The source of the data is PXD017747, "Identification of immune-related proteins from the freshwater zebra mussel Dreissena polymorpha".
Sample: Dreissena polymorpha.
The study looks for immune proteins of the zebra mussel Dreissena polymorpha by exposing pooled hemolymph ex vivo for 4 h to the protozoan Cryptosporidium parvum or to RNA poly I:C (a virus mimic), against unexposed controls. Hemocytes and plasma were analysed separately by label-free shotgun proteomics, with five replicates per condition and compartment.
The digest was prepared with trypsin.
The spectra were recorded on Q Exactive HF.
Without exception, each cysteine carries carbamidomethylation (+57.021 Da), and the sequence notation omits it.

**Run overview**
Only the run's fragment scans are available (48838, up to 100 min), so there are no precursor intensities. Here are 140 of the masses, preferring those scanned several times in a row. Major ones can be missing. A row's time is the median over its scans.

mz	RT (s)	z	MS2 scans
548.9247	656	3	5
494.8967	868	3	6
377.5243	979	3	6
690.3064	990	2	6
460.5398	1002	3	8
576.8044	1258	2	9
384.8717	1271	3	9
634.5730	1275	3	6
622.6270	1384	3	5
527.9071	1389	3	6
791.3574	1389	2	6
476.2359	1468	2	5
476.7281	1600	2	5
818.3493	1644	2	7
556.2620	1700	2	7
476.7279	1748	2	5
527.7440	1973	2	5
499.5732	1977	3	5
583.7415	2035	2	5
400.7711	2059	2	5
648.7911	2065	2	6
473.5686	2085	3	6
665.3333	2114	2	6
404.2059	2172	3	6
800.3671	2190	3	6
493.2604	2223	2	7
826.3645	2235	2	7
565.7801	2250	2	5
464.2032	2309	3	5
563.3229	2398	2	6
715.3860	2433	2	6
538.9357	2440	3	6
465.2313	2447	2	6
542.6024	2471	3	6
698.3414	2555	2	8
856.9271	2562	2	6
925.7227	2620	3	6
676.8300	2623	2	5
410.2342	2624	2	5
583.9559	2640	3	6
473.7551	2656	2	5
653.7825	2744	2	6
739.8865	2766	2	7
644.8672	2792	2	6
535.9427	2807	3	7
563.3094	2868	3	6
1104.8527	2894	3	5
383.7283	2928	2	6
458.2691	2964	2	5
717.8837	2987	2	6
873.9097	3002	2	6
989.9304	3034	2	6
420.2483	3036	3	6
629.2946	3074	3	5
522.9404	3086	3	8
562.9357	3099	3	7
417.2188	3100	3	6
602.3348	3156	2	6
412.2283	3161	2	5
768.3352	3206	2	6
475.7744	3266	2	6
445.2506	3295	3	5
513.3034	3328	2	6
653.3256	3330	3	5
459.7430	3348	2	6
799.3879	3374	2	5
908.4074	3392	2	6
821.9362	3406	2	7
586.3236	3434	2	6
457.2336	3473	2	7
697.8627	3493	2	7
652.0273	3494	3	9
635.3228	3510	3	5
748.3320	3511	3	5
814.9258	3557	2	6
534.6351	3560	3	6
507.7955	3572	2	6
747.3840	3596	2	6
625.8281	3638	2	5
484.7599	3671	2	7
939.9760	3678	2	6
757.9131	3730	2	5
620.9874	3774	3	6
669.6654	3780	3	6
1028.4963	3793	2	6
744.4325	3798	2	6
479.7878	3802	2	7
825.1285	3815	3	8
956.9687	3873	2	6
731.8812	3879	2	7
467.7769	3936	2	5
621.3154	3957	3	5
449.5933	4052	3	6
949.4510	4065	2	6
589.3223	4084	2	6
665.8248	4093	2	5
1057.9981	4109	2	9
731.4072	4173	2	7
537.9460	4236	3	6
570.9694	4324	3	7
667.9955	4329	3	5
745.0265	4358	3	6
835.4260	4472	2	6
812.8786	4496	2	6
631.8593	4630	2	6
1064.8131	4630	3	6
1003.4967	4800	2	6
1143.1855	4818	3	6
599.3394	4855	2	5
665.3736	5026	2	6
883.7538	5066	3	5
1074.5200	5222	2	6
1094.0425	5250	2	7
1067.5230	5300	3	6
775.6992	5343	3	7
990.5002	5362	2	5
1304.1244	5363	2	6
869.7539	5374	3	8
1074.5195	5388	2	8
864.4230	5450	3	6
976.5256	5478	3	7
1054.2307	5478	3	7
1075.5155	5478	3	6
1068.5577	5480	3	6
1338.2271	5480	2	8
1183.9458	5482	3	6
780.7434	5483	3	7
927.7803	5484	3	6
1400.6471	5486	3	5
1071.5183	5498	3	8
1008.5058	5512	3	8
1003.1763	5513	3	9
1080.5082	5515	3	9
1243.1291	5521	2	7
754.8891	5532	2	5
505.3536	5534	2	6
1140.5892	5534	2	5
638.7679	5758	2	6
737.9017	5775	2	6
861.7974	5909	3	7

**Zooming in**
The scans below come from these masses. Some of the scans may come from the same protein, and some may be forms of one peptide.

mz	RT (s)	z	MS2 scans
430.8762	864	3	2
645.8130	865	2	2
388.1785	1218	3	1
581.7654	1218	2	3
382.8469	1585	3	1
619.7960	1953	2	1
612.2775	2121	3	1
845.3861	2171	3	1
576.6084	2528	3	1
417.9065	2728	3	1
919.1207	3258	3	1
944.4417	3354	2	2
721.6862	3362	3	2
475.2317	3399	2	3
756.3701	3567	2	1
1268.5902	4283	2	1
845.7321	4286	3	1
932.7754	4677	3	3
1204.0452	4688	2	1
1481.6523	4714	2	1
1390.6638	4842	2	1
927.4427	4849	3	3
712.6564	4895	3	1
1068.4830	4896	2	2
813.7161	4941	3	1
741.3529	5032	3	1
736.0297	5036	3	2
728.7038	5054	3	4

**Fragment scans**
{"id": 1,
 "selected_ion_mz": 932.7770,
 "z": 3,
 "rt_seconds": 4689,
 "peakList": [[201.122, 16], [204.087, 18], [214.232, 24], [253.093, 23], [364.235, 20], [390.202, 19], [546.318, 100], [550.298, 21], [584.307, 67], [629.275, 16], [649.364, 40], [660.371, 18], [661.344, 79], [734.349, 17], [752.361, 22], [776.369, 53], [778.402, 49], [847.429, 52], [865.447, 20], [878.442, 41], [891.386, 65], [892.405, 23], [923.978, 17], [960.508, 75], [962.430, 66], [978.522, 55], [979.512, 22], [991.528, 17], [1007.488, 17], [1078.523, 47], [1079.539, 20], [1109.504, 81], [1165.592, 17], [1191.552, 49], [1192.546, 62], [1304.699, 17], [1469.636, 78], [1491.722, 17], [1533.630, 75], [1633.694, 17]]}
Fragment annotation:
internal SL: 201.122
internal HD: 253.093
b3+: 364.235
y4+: 546.318
b5+: 550.298
b6+: 649.364
y5+: 661.344
y6+: 776.369
b7+: 778.402
b8-H2O+: 847.429
b8+: 865.447
y7+: 891.386
b9-H2O+: 960.508
y8+: 962.430
b9+: 978.522
y9+: 1109.504
y13-CH4SO+: 1469.636
y13+: 1533.630
Match: ILHDAVESLWVGGYM[Oxidation]FADDDGKWR (99%)
From: C-type lectin domain-containing protein (DPMN_120868, A0A9D4GPR0)

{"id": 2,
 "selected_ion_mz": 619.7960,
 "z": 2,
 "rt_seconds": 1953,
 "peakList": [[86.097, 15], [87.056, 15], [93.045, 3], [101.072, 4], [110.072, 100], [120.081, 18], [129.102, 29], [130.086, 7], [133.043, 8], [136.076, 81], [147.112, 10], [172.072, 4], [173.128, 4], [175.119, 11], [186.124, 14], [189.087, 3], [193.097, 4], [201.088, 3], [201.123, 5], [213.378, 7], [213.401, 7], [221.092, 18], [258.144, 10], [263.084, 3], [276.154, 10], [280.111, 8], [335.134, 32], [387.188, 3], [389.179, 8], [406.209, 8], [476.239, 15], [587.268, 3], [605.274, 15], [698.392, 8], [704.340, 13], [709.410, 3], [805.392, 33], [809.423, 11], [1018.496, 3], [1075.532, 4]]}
Fragment annotation:
immonium N: 87.056
y1-H2O+: 129.102
y1-NH3+: 130.086
immonium Y: 136.076
y1+: 147.112
internal GN: 172.072
internal VT-CO: 173.128
a2+: 193.097
internal EA: 201.088
internal VT: 201.123
b2+: 221.092
y2-H2O+: 258.144
y2+: 276.154
b3+: 335.134
y3-H2O+: 387.188
y4+: 476.239
y5-H2O+: 587.268
y5+: 605.274
y6+: 704.340
y7+: 805.392
y9+: 1018.496
y10+: 1075.532
Match: YGNVTVEAEEK (99%)
From: Fascin (DPMN_023724, A0A9D4LMM8)

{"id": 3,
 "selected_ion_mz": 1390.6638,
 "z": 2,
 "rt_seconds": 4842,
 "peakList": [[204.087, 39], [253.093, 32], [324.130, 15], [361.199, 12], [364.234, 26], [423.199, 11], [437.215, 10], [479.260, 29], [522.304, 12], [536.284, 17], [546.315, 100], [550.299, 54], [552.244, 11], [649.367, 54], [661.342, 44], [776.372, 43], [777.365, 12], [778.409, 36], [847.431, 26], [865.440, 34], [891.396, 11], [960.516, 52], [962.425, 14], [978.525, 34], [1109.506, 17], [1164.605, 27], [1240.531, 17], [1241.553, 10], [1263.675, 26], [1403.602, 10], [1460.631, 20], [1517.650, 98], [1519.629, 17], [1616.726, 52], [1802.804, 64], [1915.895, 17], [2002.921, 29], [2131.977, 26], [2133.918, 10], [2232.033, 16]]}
Relative to scan 1, this peptide measures about 16.00 Da lighter. Shared peaks include scan 1's b8+, b9+, y4+, y5+, y6+, y7+, y8+ and y9+. Moved by the same mass: scan 1's y13+ to 1517.650.
Fragment annotation:
internal HD: 253.093
internal HDA: 324.130
y2+: 361.199
b3+: 364.234
internal HDAV: 423.199
internal LHDA: 437.215
b4+: 479.260
a5+: 522.304
y4+: 546.315
b5+: 550.299
b6+: 649.367
y5+: 661.342
y6+: 776.372
b7+: 778.409
b8-H2O+: 847.431
b8+: 865.440
y7+: 891.396
b9-H2O+: 960.516
y8+: 962.425
b9+: 978.525
y9+: 1109.506
b10+: 1164.605
y10+: 1240.531
b11+: 1263.675
y11+: 1403.602
y12+: 1460.631
y13+: 1517.650
y14+: 1616.726
y15+: 1802.804
y16+: 1915.895
y17+: 2002.921
y18+: 2131.977
Match: ILHDAVESLWVGGYMFADDDGKWR (99%)
From: C-type lectin domain-containing protein (DPMN_120868, A0A9D4GPR0)

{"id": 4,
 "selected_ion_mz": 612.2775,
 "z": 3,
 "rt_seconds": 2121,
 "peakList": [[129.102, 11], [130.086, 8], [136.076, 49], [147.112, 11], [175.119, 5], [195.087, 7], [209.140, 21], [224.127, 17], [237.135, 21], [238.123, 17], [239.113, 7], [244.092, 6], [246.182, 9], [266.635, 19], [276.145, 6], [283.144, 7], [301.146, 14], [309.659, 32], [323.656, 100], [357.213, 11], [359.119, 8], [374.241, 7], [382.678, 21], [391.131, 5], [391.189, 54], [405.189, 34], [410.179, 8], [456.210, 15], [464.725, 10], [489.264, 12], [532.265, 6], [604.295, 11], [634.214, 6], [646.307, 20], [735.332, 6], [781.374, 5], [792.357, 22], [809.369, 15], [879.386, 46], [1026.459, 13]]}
Fragment annotation:
y1-H2O+: 129.102
y1-NH3+: 130.086
immonium Y: 136.076
y1+: 147.112
internal HG: 195.087
a2+: 209.140
b2+: 237.135
b4++: 238.123
internal TH: 239.113
internal DQ: 244.092
y2+: 246.182
b5++: 266.635
b6++: 323.656
y3-NH3+: 357.213
internal DDQ: 359.119
y3+: 374.241
internal SGMD: 391.131
b7++: 405.189
internal THGN: 410.179
y4+: 489.264
b5+: 532.265
y5+: 604.295
b6+: 646.307
y6+: 735.332
a7+: 781.374
y7+: 792.357
b7+: 809.369
y8+: 879.386
y9+: 1026.459
Match: HVTHGNYFSGMDDQVK (99%)
From: Fascin (DPMN_023724, A0A9D4LMM8)

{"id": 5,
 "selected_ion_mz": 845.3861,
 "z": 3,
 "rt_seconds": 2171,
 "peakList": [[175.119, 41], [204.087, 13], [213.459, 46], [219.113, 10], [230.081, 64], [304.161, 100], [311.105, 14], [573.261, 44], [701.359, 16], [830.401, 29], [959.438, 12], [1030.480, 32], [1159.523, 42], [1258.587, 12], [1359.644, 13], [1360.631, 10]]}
Fragment annotation:
y1+: 175.119
y2+: 304.161
b2+: 311.105
y5+: 573.261
y6+: 701.359
y7+: 830.401
y8+: 959.438
y9+: 1030.480
y10+: 1159.523
y11+: 1258.587
y12+: 1359.644
Match: YM[Oxidation]TSDKYGNVTVEAEEKGPDER (99%)
From: Fascin (DPMN_023724, A0A9D4LMM8)

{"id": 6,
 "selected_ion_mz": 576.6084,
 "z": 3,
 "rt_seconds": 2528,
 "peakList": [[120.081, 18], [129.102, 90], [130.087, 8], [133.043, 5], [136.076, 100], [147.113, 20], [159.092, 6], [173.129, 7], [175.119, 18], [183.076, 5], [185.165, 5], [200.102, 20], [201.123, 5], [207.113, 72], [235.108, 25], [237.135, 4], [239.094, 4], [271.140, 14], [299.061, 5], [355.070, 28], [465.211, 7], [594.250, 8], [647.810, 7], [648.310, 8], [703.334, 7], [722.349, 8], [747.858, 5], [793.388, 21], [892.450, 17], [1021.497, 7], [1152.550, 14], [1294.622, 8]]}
Fragment annotation:
y1-H2O+: 129.102
y1-NH3+: 130.087
immonium C(cam): 133.043
immonium Y: 136.076
y1+: 147.113
internal AQ: 200.102
a2+: 207.113
b2+: 235.108
internal AQA: 271.140
y4+: 465.211
y5+: 594.250
y12++: 647.810
y12++ M+1: 648.310
y13-NH3++: 703.334
y6+: 722.349
y7+: 793.388
y8+: 892.450
y9+: 1021.497
y10+: 1152.550
y12+: 1294.622
Match: AYAQAAMEVAKECGTK (99%)
From: Isoamyl acetate-hydrolyzing esterase 1 homolog (DPMN_078238, A0A9D3YLW6)

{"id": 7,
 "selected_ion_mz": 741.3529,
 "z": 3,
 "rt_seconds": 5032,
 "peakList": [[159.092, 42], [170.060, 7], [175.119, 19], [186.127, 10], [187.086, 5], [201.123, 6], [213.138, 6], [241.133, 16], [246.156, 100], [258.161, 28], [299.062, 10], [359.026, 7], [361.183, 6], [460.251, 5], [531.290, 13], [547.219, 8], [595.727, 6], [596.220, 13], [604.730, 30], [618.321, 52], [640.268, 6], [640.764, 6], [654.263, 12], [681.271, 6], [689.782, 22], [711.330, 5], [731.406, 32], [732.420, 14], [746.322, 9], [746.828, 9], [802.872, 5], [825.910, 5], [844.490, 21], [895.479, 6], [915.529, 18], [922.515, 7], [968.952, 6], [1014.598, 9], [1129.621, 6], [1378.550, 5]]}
Fragment annotation:
immonium W: 159.092
y1+: 175.119
internal IS: 201.123
y2+: 246.156
a2+: 258.161
y3+: 361.183
y4+: 460.251
y5+: 531.290
y6+: 618.321
y7+: 731.406
y16++: 825.910
y8+: 844.490
y9+: 915.529
y19++: 968.952
y10+: 1014.598
y11+: 1129.621
b13+: 1378.550
Match: WVDGNPISADDVALLSAVDAR, carrying a calcium ion in place of two protons (+37.947 Da) at an undetermined site (90%)
From: C-type lectin domain-containing protein (DPMN_120868, A0A9D4GPR0)

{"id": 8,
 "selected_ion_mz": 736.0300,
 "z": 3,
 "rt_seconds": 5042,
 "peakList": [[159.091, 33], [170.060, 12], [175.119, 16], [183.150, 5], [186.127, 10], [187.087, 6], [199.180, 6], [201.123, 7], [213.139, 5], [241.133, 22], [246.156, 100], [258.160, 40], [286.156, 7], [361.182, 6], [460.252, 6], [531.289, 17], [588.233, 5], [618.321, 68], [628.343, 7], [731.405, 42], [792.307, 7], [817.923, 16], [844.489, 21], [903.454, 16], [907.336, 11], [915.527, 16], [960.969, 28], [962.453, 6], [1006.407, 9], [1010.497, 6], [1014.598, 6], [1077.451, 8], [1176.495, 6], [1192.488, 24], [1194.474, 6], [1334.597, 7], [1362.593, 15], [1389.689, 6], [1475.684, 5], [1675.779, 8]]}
Compared with scan 7, this peptide measures about 15.97 Da lighter. The peaks in common include that scan's y3+, y4+, y5+, y6+, y7+, y8+, y9+ and y10+. Moved by the same mass, divided by the ion's charge: that scan's b13+ to 1362.593, y16++ to 817.923, y19++ to 960.969.
Fragment annotation:
immonium W: 159.091
y1+: 175.119
internal IS: 201.123
y2+: 246.156
a2+: 258.160
b2+: 286.156
y3+: 361.182
y4+: 460.252
y5+: 531.289
y6+: 618.321
y7+: 731.405
y16++: 817.923
y8+: 844.489
y18++: 903.454
y9+: 915.527
y19++: 960.969
y20++: 1010.497
y10+: 1014.598
b10+: 1077.451
b11+: 1192.488
a13+: 1334.597
b13+: 1362.593
b14+: 1475.684
b16+: 1675.779
Match: WVDGNPISADDVALLSAVDAR with a sodium ion in place of a proton (+21.982 Da); the site is not settled (90%)
From: C-type lectin domain-containing protein (DPMN_120868, A0A9D4GPR0)

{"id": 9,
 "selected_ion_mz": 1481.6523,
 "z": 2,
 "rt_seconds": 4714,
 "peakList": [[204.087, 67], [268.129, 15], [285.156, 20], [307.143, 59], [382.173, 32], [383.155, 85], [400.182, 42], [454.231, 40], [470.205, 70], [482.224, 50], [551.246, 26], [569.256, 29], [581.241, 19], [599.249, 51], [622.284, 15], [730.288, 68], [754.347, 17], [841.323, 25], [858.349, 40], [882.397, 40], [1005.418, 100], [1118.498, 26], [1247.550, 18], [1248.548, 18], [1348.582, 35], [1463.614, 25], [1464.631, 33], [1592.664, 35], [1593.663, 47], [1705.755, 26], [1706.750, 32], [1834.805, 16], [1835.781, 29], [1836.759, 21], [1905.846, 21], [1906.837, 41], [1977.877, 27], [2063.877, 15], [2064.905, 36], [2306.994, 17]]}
Fragment annotation:
b3-NH3+: 268.129
b3+: 285.156
y2+: 307.143
b4-H2O+: 382.173
b4-NH3+: 383.155
b4+: 400.182
y3+: 470.205
b5-NH3+: 482.224
b6-NH3+: 569.256
y4-H2O+: 581.241
y4+: 599.249
y5+: 730.288
b8-NH3+: 754.347
y6-NH3+: 841.323
y6+: 858.349
b9-NH3+: 882.397
y7+: 1005.418
y8+: 1118.498
y9+: 1247.550
y9+ M+1: 1248.548
y10+: 1348.582
y11+: 1463.614
y12+: 1592.664
y12+ M+1: 1593.663
y13+: 1705.755
y13+ M+1: 1706.750
y14+: 1834.805
y15+: 1905.846
y15+ M+1: 1906.837
y17+: 2063.877
Match: QGVDVSANQSAAEIEDTEIFQMEYCK (99%)
From: Fascin (DPMN_023724, A0A9D4LMM8)

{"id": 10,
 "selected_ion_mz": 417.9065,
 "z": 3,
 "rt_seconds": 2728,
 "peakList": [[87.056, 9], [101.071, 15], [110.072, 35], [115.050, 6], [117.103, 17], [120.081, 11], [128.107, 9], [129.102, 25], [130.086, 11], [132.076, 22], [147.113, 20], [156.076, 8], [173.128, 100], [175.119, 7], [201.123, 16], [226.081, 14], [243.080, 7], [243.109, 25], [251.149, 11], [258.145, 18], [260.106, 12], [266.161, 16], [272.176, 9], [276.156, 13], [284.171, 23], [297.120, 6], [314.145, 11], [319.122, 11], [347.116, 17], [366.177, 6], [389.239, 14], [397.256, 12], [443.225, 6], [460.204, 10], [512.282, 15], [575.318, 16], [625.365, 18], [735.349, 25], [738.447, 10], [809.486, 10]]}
Fragment annotation:
immonium N: 87.056
immonium Q: 101.071
immonium H: 110.072
y1-H2O+: 129.102
y1-NH3+: 130.086
y1+: 147.113
a2+: 173.128
b2+: 201.123
internal NQ: 243.109
internal LH: 251.149
y2-H2O+: 266.161
y2+: 284.171
internal NQA: 314.145
internal DLH: 366.177
y3+: 397.256
b4+: 443.225
y4+: 512.282
y5+: 625.365
y6+: 738.447
y7+: 809.486
Match: TVNQALLDLHK (99%)
From: Ferritin (DPMN_005114, A0A9D4RTK9)

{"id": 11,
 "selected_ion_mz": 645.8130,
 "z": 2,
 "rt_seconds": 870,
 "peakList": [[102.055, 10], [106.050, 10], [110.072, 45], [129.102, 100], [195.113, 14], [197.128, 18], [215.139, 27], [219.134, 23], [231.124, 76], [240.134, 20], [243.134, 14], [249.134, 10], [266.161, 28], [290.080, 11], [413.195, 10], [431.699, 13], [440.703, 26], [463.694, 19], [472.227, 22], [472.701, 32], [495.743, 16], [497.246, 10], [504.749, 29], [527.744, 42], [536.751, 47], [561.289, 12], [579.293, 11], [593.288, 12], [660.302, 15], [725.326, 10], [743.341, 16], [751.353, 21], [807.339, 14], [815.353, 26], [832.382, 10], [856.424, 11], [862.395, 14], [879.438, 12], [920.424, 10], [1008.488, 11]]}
Fragment annotation:
immonium E: 102.055
y1+: 106.050
immonium H: 110.072
y2+: 219.134
b2-NH3+: 249.134
b2+: 266.161
b3+: 413.195
b7++: 472.227
b8-H2O++: 527.744
b8++: 536.751
b9++: 593.288
b6-CH4SO+: 751.353
b6+: 815.353
b8-CH4SO+: 1008.488
Match: KHM[Oxidation]LCEKEIS (99%)
From: C-type lectin domain-containing protein (DPMN_120868, A0A9D4GPR0)

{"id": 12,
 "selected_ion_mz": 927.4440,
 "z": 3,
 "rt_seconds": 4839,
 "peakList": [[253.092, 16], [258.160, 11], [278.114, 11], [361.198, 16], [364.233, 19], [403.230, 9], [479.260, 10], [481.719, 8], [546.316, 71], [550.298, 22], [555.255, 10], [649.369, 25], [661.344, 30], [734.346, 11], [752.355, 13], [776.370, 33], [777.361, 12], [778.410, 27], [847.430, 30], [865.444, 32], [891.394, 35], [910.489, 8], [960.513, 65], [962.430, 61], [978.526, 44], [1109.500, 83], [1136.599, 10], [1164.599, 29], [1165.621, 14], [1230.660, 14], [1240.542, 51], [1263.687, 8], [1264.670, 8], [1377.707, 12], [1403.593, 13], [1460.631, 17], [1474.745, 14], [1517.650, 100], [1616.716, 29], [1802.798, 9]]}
Same neutral mass as scan 3, in a different charge state and at about the same time. Recurring here: scan 3's y8+, y9+, y10+, y11+, y12+, y13+, y14+ and y15+.
Fragment annotation:
internal HD: 253.092
internal GGY: 278.114
y2+: 361.198
b3+: 364.233
b4+: 479.260
y8++: 481.719
y4+: 546.316
b5+: 550.298
y9++: 555.255
b6+: 649.369
y5+: 661.344
y6+: 776.370
b7+: 778.410
b8-H2O+: 847.430
b8+: 865.444
y7+: 891.394
b9-H2O+: 960.513
y8+: 962.430
b9+: 978.526
y9+: 1109.500
b10+: 1164.599
y10+: 1240.542
b11+: 1263.687
b13+: 1377.707
y11+: 1403.593
y12+: 1460.631
y13+: 1517.650
y14+: 1616.716
y15+: 1802.798
Match: ILHDAVESLWVGGYMFADDDGKWR (99%)
From: C-type lectin domain-containing protein (DPMN_120868, A0A9D4GPR0)

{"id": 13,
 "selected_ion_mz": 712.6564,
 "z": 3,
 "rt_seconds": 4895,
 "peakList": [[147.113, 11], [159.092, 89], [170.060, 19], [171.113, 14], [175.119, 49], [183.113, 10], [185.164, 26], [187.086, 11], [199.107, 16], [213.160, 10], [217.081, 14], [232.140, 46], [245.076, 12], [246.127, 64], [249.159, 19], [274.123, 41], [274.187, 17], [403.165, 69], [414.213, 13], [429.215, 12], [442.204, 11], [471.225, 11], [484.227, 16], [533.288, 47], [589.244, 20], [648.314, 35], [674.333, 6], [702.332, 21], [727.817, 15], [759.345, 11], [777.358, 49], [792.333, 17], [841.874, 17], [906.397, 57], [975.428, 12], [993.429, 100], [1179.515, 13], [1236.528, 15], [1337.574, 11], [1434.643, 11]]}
Fragment annotation:
immonium W: 159.092
internal PT-CO: 171.113
y1+: 175.119
internal PT: 199.107
internal SE: 217.081
internal ED: 245.076
a2+: 246.127
b2+: 274.123
y2+: 274.187
b3+: 403.165
internal LEW: 429.215
y4+: 533.288
b4+: 589.244
y5+: 648.314
a5+: 674.333
b5+: 702.332
y6-H2O+: 759.345
y6+: 777.358
y7+: 906.397
y8-H2O+: 975.428
y8+: 993.429
y9+: 1179.515
y10+: 1236.528
y11+: 1337.574
y12+: 1434.643
Match: CLEWLPTGWSEEDCVVR (99%)
From: C-type lectin domain-containing protein (DPMN_120868, A0A9D4GPR0)

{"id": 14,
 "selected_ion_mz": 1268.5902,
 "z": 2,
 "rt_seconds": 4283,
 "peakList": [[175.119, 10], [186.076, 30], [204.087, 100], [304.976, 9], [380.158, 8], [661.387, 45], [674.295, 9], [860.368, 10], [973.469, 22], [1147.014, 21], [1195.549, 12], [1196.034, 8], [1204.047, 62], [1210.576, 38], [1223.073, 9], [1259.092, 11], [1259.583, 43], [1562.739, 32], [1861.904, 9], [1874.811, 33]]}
Fragment annotation:
y5+: 661.387
b5+: 674.295
b6+: 860.368
b7+: 973.469
y19++: 1210.576
p-H2O++: 1259.092
p-NH3++: 1259.583
y13+: 1562.739
y15+: 1861.904
b15+: 1874.811
Match: DRCLEWLPTGWSEEDCVVRK selected as M+1 (90%)
From: C-type lectin domain-containing protein (DPMN_120868, A0A9D4GPR0)

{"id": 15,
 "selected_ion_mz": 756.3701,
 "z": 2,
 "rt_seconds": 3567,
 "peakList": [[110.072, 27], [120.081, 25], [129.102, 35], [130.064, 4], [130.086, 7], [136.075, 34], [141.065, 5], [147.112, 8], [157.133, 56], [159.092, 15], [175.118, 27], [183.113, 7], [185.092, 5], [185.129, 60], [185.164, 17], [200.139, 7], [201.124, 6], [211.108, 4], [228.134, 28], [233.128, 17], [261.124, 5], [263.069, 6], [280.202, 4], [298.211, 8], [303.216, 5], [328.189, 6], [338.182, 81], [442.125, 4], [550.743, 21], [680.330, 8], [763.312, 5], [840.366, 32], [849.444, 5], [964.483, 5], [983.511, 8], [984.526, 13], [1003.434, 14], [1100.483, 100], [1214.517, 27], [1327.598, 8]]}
Fragment annotation:
immonium Y: 136.075
a2+: 157.133
y1+: 175.118
b2+: 185.129
internal LN-CO: 200.139
internal LN: 228.134
internal PY-CO: 233.128
internal PY: 261.124
b3-H2O+: 280.202
b3+: 298.211
y2+: 338.182
y8++: 550.743
y5+: 680.330
y6+: 840.366
y7+: 1003.434
y8+: 1100.483
y9+: 1214.517
y10+: 1327.598
Match: AILNPYCQVDYR (99%)
From: Protein transport protein SEC23 (DPMN_096295, A0A9D4L8G5)

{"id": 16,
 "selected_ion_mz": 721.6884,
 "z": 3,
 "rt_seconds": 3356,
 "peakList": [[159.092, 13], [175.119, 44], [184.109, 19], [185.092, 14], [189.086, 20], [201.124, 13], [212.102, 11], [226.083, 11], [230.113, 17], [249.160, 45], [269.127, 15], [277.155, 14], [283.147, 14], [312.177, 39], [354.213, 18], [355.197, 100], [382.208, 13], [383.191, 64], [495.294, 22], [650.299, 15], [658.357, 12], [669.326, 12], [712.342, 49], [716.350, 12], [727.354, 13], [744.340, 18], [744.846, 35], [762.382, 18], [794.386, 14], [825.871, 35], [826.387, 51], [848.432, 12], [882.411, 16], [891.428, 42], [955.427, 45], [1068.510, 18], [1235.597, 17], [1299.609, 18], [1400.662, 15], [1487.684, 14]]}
Fragment annotation:
internal ST: 189.086
internal SL: 201.124
b2-H2O+: 212.102
b2+: 230.113
b3-H2O+: 269.127
y2-NH3+: 277.155
b4-H2O+: 382.208
b4-NH3+: 383.191
b5-H2O+: 495.294
y11++: 650.299
b6-H2O+: 658.357
y13-CH4SO++: 712.342
y13++: 744.340
y6-CH4SO+: 762.382
y14++: 825.871
y6+: 826.387
y15++: 882.411
y7-CH4SO+: 891.428
y7+: 955.427
y8+: 1068.510
y11-CH4SO+: 1235.597
y11+: 1299.609
y12+: 1400.662
y13+: 1487.684
Match: QTGILYSTGSSLEDM[Oxidation]NRFK (90%)
From: Fascin (DPMN_023724, A0A9D4LMM8)

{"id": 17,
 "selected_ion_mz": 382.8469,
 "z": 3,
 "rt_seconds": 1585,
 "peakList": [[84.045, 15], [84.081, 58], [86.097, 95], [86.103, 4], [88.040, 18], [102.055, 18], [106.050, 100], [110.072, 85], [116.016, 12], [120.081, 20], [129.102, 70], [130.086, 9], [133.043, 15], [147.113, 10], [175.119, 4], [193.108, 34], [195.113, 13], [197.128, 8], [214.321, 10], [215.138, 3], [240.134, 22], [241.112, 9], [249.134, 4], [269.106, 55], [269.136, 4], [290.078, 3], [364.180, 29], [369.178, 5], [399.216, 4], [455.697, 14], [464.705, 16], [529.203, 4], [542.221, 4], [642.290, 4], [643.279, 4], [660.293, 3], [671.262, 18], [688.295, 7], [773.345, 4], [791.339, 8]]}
Against scan 11, this peptide measures about 144.09 Da lighter. Shared peaks include scan 11's y1+. Moved by the same mass, divided by the ion's charge: scan 11's b3+ to 269.106 (b2+ here), b6+ to 671.262 (b5+ here), b8++ to 464.705 (b7++ here).
Fragment annotation:
immonium E-H2O: 84.045
immonium K-NH3: 84.081
immonium L/I: 86.097
y1-H2O+: 88.040
immonium E: 102.055
y1+: 106.050
immonium H: 110.072
immonium C(cam): 133.043
a2+: 241.112
b2+: 269.106
internal CE: 290.078
b3-H2O+: 364.180
b7-H2O++: 455.697
b7++: 464.705
b4+: 542.221
b5+: 671.262
Match: HMLCEKEIS (98%)
From: C-type lectin domain-containing protein (DPMN_120868, A0A9D4GPR0)

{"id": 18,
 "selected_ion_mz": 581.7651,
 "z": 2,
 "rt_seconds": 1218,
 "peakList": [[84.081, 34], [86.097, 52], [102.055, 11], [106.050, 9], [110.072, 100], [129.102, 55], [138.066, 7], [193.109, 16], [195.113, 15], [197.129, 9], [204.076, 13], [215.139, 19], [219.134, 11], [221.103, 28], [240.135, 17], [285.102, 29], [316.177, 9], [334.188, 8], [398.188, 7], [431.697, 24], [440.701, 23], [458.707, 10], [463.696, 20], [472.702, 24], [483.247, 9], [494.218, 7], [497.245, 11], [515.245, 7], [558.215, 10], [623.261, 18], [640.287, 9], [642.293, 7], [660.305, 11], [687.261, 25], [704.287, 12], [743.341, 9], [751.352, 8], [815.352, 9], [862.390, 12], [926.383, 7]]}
Relative to scan 17, this peptide measures about 16.00 Da heavier. The peaks in common include scan 17's y1+. Moved by the same mass, divided by the ion's charge: scan 17's b2+ to 285.102, b4+ to 558.215, b5+ to 687.261, b7++ to 472.702.
Fragment annotation:
immonium K-NH3: 84.081
immonium L/I: 86.097
immonium E: 102.055
y1+: 106.050
immonium H: 110.072
y2+: 219.134
b2-CH4SO+: 221.103
b2+: 285.102
b3-CH4SO+: 334.188
b3+: 398.188
b7-H2O++: 463.696
b7++: 472.702
b4-CH4SO+: 494.218
b4+: 558.215
b5-CH4SO+: 623.261
b5+: 687.261
b6-CH4SO+: 751.352
b6+: 815.352
b7-H2O+: 926.383
Match: HM[Oxidation]LCEKEIS (99%)
From: C-type lectin domain-containing protein (DPMN_120868, A0A9D4GPR0)

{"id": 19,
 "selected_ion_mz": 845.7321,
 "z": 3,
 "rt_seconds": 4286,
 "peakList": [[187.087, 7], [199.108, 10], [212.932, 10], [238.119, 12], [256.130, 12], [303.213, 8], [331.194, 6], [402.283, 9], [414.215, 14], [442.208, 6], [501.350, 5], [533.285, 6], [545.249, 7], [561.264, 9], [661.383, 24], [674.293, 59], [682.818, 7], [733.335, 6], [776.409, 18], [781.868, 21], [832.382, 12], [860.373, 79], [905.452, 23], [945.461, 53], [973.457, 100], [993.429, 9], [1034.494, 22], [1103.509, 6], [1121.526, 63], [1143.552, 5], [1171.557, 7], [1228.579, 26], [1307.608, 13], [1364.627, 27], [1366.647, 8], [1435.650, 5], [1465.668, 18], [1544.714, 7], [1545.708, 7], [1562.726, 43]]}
Fragment annotation:
internal PT: 199.108
internal PTG-H2O: 238.119
internal PTG: 256.130
y2+: 303.213
y5++: 331.194
y3+: 402.283
internal PTGW: 442.208
y4+: 501.350
b4+: 545.249
y9++: 561.264
y5+: 661.383
b5+: 674.293
y11++: 682.818
y12++: 733.335
y6+: 776.409
y13++: 781.868
a6+: 832.382
b6+: 860.373
y7+: 905.452
a7+: 945.461
b7+: 973.457
y8+: 1034.494
y9-H2O+: 1103.509
y9+: 1121.526
b9+: 1171.557
b10+: 1228.579
y10+: 1307.608
y11+: 1364.627
y12+: 1465.668
y13-H2O+: 1544.714
y13-NH3+: 1545.708
y13+: 1562.726
Match: DRCLEWLPTGWSEEDCVVRK (99%)
From: C-type lectin domain-containing protein (DPMN_120868, A0A9D4GPR0)

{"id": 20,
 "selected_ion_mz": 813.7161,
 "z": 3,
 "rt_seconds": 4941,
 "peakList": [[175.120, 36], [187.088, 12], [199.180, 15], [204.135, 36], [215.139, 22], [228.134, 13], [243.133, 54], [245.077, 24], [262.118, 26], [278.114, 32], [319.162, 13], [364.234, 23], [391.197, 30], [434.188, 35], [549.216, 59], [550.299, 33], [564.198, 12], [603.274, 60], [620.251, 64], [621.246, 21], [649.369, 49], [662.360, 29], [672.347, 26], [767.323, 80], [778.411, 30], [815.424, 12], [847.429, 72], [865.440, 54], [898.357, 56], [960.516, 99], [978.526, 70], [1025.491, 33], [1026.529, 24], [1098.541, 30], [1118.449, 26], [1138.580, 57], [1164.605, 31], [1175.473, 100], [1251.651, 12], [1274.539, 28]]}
Fragment annotation:
a2+: 199.180
y2+: 204.135
internal GGY: 278.114
y3+: 319.162
b3+: 364.234
y4+: 434.188
y5+: 549.216
b5+: 550.299
y6+: 620.251
b6+: 649.369
y7+: 767.323
b7+: 778.411
b8-H2O+: 847.429
b8+: 865.440
y8+: 898.357
b9-H2O+: 960.516
b9+: 978.526
y10+: 1118.449
b10+: 1164.605
y11+: 1175.473
y12+: 1274.539
Match: ILHDAVESLWVGGYMFADDDGK selected as M+1 (99%)
From: C-type lectin domain-containing protein (DPMN_120868, A0A9D4GPR0)

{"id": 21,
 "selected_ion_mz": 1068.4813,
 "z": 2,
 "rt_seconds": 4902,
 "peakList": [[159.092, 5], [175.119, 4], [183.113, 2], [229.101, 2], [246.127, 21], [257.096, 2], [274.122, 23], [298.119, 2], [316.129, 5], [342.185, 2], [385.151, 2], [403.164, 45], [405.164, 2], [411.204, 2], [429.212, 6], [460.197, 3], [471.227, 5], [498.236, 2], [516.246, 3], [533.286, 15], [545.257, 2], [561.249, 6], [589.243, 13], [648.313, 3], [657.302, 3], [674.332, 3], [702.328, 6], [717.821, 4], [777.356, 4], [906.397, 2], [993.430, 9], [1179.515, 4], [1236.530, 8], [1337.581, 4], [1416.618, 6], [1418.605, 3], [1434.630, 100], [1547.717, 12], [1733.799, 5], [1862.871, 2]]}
Same neutral mass as scan 13, at another charge and at about the same time. Shared peaks include that scan's y5+, y6+, y7+, y8+, y9+, y10+, y11+ and y12+.
Fragment annotation:
immonium W: 159.092
y1+: 175.119
a2+: 246.127
b2+: 274.122
internal EW-H2O: 298.119
internal EW: 316.129
b3-H2O+: 385.151
b3+: 403.164
internal LEW-H2O: 411.204
internal LEW: 429.212
y4+: 533.286
a4+: 561.249
b4+: 589.243
y5+: 648.313
a5+: 674.332
b5+: 702.328
y12++: 717.821
y6+: 777.356
y7+: 906.397
y8+: 993.430
y9+: 1179.515
y10+: 1236.530
y11+: 1337.581
y12-H2O+: 1416.618
y12+: 1434.630
y13+: 1547.717
y14+: 1733.799
Match: CLEWLPTGWSEEDCVVR (99%)
From: C-type lectin domain-containing protein (DPMN_120868, A0A9D4GPR0)

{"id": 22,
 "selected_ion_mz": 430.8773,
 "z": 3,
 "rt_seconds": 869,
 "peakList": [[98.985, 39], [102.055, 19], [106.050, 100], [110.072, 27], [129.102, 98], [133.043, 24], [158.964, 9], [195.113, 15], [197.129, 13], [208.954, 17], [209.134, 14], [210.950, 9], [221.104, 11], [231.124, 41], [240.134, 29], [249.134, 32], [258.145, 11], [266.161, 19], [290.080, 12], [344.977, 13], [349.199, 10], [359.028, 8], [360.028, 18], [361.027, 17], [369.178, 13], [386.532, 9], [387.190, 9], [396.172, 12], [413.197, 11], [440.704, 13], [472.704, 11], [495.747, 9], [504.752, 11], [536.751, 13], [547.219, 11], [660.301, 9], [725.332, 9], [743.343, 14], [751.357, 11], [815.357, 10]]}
The same neutral mass as scan 11, at another charge and at about the same time. Recurring here: that scan's b2+, b3+, b6+, b8++ and y1+.
Fragment annotation:
immonium E: 102.055
y1+: 106.050
immonium H: 110.072
immonium C(cam): 133.043
b2-NH3+: 249.134
b2+: 266.161
b3-CH4SO+: 349.199
internal EKE-H2O: 369.178
internal EKE: 387.190
b3-NH3+: 396.172
b3+: 413.197
b8++: 536.751
internal CEKE: 547.219
b6-CH4SO+: 751.357
b6+: 815.357
Match: KHM[Oxidation]LCEKEIS (99%)
From: C-type lectin domain-containing protein (DPMN_120868, A0A9D4GPR0)

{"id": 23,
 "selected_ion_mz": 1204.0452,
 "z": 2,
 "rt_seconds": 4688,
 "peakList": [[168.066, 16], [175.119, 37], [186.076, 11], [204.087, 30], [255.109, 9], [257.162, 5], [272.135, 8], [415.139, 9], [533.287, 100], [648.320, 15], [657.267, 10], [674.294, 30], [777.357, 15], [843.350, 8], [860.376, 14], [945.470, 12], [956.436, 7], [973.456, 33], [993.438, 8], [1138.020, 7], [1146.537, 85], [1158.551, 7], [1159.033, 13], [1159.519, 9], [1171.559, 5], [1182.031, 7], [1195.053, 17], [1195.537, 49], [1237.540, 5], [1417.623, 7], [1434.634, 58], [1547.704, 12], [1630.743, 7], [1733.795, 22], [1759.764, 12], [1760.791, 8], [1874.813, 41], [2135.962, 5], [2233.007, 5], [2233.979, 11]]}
Against scan 19, the neutral mass is about 128.10 Da lighter. Recurring here: that scan's b5+, b6+, b7+ and b9+. Moved by the same mass: scan 19's y2+ to 175.119 (y1+ here), y5+ to 533.287 (y4+ here), y6+ to 648.320 (y5+ here), y7+ to 777.357 (y6+ here), y9+ to 993.438 (y8+ here).
Fragment annotation:
y1+: 175.119
b2-NH3+: 255.109
y2-NH3+: 257.162
b2+: 272.135
b3-NH3+: 415.139
y4+: 533.287
y5+: 648.320
b5-NH3+: 657.267
b5+: 674.294
y6+: 777.357
b6-NH3+: 843.350
b6+: 860.376
b7-NH3+: 956.436
b7+: 973.456
y8+: 993.438
y18-NH3++: 1138.020
y18++: 1146.537
b9+: 1171.559
p-H2O++: 1195.053
p-NH3++: 1195.537
y12-NH3+: 1417.623
y12+: 1434.634
y13+: 1547.704
b13+: 1630.743
y14+: 1733.795
b14+: 1759.764
b15+: 1874.813
y17+: 2135.962
b18+: 2233.007
Match: DRCLEWLPTGWSEEDCVVR (99%)
From: C-type lectin domain-containing protein (DPMN_120868, A0A9D4GPR0)

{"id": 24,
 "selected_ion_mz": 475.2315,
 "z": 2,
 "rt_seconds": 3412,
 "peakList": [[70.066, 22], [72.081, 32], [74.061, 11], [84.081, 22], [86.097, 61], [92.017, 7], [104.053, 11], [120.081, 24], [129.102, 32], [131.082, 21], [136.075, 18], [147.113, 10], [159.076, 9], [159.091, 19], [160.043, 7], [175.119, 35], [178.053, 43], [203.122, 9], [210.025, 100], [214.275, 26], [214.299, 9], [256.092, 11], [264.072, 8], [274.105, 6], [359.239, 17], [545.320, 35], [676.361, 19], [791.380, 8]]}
Fragment annotation:
immonium L/I: 86.097
immonium M: 104.053
a2+: 131.082
b2+: 159.076
immonium W: 159.091
y1+: 175.119
b3-H2O+: 256.092
b3+: 274.105
y3+: 359.239
y4+: 545.320
y5+: 676.361
y6+: 791.380
Match: ASDMWALR (99%)
From: Fascin (DPMN_023724, A0A9D4LMM8)

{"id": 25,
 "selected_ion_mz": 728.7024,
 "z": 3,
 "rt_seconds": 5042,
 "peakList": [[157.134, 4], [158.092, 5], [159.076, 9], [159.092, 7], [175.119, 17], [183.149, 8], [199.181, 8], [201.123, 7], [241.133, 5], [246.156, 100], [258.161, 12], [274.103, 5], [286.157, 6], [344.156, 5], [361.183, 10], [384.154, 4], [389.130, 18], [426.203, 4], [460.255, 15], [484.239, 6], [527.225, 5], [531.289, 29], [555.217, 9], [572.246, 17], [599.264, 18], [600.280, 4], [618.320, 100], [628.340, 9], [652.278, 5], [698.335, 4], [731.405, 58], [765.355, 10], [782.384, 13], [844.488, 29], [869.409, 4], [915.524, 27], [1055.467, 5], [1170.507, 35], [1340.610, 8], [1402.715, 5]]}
Relative to scan 8, the neutral mass is about 21.98 Da lighter. Recurring here: that scan's y2+, y3+, y4+, y5+, y6+, y7+, y8+ and y9+. Shifted by that mass: scan 8's b11+ to 1170.507, b13+ to 1340.610.
Fragment annotation:
y1-NH3+: 158.092
internal SA: 159.076
immonium W: 159.092
y1+: 175.119
internal IS: 201.123
y2+: 246.156
a2+: 258.161
internal SAD: 274.103
b2+: 286.157
y3-NH3+: 344.156
y3+: 361.183
internal DGNP: 384.154
internal SADD: 389.130
y4+: 460.255
internal PISAD: 484.239
y5+: 531.289
b5-NH3+: 555.217
b5+: 572.246
internal PISADD: 599.264
y6+: 618.320
b6-NH3+: 652.278
y7+: 731.405
b7-NH3+: 765.355
b7+: 782.384
y8+: 844.488
b8+: 869.409
y9+: 915.524
b11+: 1170.507
b13+: 1340.610
y14+: 1402.715
Match: WVDGNPISADDVALLSAVDAR (99%)
From: C-type lectin domain-containing protein (DPMN_120868, A0A9D4GPR0)

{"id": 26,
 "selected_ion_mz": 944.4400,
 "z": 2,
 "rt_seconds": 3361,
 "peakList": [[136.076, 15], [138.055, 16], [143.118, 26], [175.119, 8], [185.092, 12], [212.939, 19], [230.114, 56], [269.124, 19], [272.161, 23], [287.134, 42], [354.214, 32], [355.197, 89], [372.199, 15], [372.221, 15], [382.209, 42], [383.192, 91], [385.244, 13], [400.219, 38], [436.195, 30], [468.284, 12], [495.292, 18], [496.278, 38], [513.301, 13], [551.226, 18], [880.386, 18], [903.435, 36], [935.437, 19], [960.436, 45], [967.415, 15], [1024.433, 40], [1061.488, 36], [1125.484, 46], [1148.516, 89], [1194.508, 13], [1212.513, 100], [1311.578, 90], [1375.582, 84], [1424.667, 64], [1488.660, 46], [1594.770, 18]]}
Compared with scan 16, this peptide measures about 275.18 Da lighter. Shared peaks include scan 16's b2+. Moved by the same mass: that scan's y11+ to 1024.433 (y9+ here), y12+ to 1125.484 (y10+ here), y13+ to 1212.513 (y11+ here).
Fragment annotation:
immonium Y: 136.076
y1+: 175.119
b2+: 230.114
b3-H2O+: 269.124
internal TGI: 272.161
b3+: 287.134
y3-CH4SO+: 372.199
a4+: 372.221
b4-H2O+: 382.209
b4-NH3+: 383.192
internal TGIL: 385.244
b4+: 400.219
y3+: 436.195
b5-H2O+: 495.292
b5-NH3+: 496.278
b5+: 513.301
y4+: 551.226
y7+: 880.386
p-H2O++: 935.437
y9-CH4SO+: 960.436
y8+: 967.415
y9+: 1024.433
y10-CH4SO+: 1061.488
y10+: 1125.484
y11-CH4SO+: 1148.516
y11-H2O+: 1194.508
y11+: 1212.513
y12-CH4SO+: 1311.578
y12+: 1375.582
y13-CH4SO+: 1424.667
y13+: 1488.660
y15-CH4SO+: 1594.770
Match: QTGILYSTGSSLEDM[Oxidation]NR (99%)
From: Fascin (DPMN_023724, A0A9D4LMM8)

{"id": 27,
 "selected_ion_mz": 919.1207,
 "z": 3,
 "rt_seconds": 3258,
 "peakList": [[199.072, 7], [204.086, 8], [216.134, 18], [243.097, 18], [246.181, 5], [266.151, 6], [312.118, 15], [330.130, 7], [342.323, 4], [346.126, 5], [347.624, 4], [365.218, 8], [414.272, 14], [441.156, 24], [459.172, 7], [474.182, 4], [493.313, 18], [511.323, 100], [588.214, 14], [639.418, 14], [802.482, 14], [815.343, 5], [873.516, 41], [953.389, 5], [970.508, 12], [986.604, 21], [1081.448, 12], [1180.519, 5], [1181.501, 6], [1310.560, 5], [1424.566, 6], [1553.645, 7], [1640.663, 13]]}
Fragment annotation:
internal SK: 216.134
y2+: 246.181
internal PPA: 266.151
internal ESE: 346.126
internal PPAV: 365.218
y4+: 414.272
internal SEEQ: 474.182
y5+: 511.323
y6+: 639.418
y7+: 802.482
y8+: 873.516
b8+: 953.389
y17++: 970.508
y9+: 986.604
b10+: 1181.501
b11+: 1310.560
Match: [Carbamyl]-AESEEQVHEVEDESKIAYKPPAVK (30%)
From: Uncharacterized protein (DPMN_025020, A0A9D4LSH6), if the peptide is right

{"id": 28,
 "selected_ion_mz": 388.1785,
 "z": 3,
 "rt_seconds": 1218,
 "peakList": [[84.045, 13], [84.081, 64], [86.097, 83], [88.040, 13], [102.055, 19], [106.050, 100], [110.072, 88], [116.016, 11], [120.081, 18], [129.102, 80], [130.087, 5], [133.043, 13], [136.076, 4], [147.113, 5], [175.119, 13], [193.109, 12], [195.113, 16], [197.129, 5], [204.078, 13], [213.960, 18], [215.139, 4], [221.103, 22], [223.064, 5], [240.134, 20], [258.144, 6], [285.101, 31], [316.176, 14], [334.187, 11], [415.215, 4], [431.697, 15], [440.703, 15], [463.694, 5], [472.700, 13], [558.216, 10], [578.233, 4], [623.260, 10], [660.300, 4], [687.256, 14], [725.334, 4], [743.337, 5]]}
The same neutral mass as scan 18, in a different charge state and at about the same time. Recurring here: scan 18's b2+, b4+, b5+, b7++ and y1+.
Fragment annotation:
immonium E-H2O: 84.045
immonium K-NH3: 84.081
immonium L/I: 86.097
y1-H2O+: 88.040
immonium E: 102.055
y1+: 106.050
immonium H: 110.072
immonium C(cam): 133.043
b2-CH4SO+: 221.103
internal EK-H2O: 240.134
internal EK: 258.144
b2+: 285.101
b3-CH4SO+: 334.187
b7-H2O++: 463.694
b7++: 472.700
b4+: 558.216
b5-CH4SO+: 623.260
b5+: 687.256
Match: HM[Oxidation]LCEKEIS (98%)
From: C-type lectin domain-containing protein (DPMN_120868, A0A9D4GPR0)

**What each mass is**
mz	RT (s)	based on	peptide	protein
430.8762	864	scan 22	KHM[Oxidation]LCEKEIS	C-type lectin domain-containing protein (A0A9D4GPR0)
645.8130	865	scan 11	KHM[Oxidation]LCEKEIS	C-type lectin domain-containing protein (A0A9D4GPR0)
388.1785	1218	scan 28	HM[Oxidation]LCEKEIS	C-type lectin domain-containing protein (A0A9D4GPR0)
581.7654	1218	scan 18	HM[Oxidation]LCEKEIS	C-type lectin domain-containing protein (A0A9D4GPR0)
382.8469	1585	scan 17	HMLCEKEIS	C-type lectin domain-containing protein (A0A9D4GPR0)
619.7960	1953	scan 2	YGNVTVEAEEK	Fascin (A0A9D4LMM8)
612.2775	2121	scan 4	HVTHGNYFSGMDDQVK	Fascin (A0A9D4LMM8)
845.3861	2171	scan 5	YM[Oxidation]TSDKYGNVTVEAEEKGPDER	Fascin (A0A9D4LMM8)
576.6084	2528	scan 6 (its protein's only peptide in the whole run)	AYAQAAMEVAKECGTK	Isoamyl acetate-hydrolyzing esterase 1 homolog (A0A9D3YLW6) (rests on one peptide)
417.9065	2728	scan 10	TVNQALLDLHK	Ferritin (A0A9D4RTK9)
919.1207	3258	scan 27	[Carbamyl]-AESEEQVHEVEDESKIAYKPPAVK (only a guess)	Uncharacterized protein (A0A9D4LSH6), if the peptide is right
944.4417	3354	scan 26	QTGILYSTGSSLEDM[Oxidation]NR	Fascin (A0A9D4LMM8)
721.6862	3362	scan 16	QTGILYSTGSSLEDM[Oxidation]NRFK	Fascin (A0A9D4LMM8)
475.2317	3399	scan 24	ASDMWALR	Fascin (A0A9D4LMM8)
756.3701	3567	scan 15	AILNPYCQVDYR	Protein transport protein SEC23 (A0A9D4L8G5)
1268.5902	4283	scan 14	DRCLEWLPTGWSEEDCVVRK selected as M+1	C-type lectin domain-containing protein (A0A9D4GPR0)
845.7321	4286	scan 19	DRCLEWLPTGWSEEDCVVRK	C-type lectin domain-containing protein (A0A9D4GPR0)
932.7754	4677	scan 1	ILHDAVESLWVGGYM[Oxidation]FADDDGKWR	C-type lectin domain-containing protein (A0A9D4GPR0)
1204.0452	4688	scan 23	DRCLEWLPTGWSEEDCVVR	C-type lectin domain-containing protein (A0A9D4GPR0)
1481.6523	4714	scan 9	QGVDVSANQSAAEIEDTEIFQMEYCK	Fascin (A0A9D4LMM8)
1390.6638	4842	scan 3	ILHDAVESLWVGGYMFADDDGKWR	C-type lectin domain-containing protein (A0A9D4GPR0)
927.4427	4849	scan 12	ILHDAVESLWVGGYMFADDDGKWR	C-type lectin domain-containing protein (A0A9D4GPR0)
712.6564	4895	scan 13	CLEWLPTGWSEEDCVVR	C-type lectin domain-containing protein (A0A9D4GPR0)
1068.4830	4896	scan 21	CLEWLPTGWSEEDCVVR	C-type lectin domain-containing protein (A0A9D4GPR0)
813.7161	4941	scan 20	ILHDAVESLWVGGYMFADDDGK selected as M+1	C-type lectin domain-containing protein (A0A9D4GPR0)
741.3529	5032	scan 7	WVDGNPISADDVALLSAVDAR and a calcium ion in place of two protons (+37.947 Da), position not fixed by the fragments	C-type lectin domain-containing protein (A0A9D4GPR0)
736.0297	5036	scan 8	WVDGNPISADDVALLSAVDAR with a sodium ion in place of a proton (+21.982 Da) (unlocalised)	C-type lectin domain-containing protein (A0A9D4GPR0)
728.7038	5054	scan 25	WVDGNPISADDVALLSAVDAR	C-type lectin domain-containing protein (A0A9D4GPR0)

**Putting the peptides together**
- Scans 1, 3, 7, 8, 11, 12, 13, 14, 17, 18, 19, 20, 21, 22, 23, 25 and 28: 8 peptides of C-type lectin domain-containing protein (DPMN_120868, A0A9D4GPR0). These scans cover residues 142-186 and 190-218 of its 218 residues.
- Scans 2, 4, 5, 9, 16, 24 and 26: 7 peptides of Fascin (DPMN_023724, A0A9D4LMM8). These scans cover residues 70-91, 106-121, 275-308 and 361-379 of its 494 residues.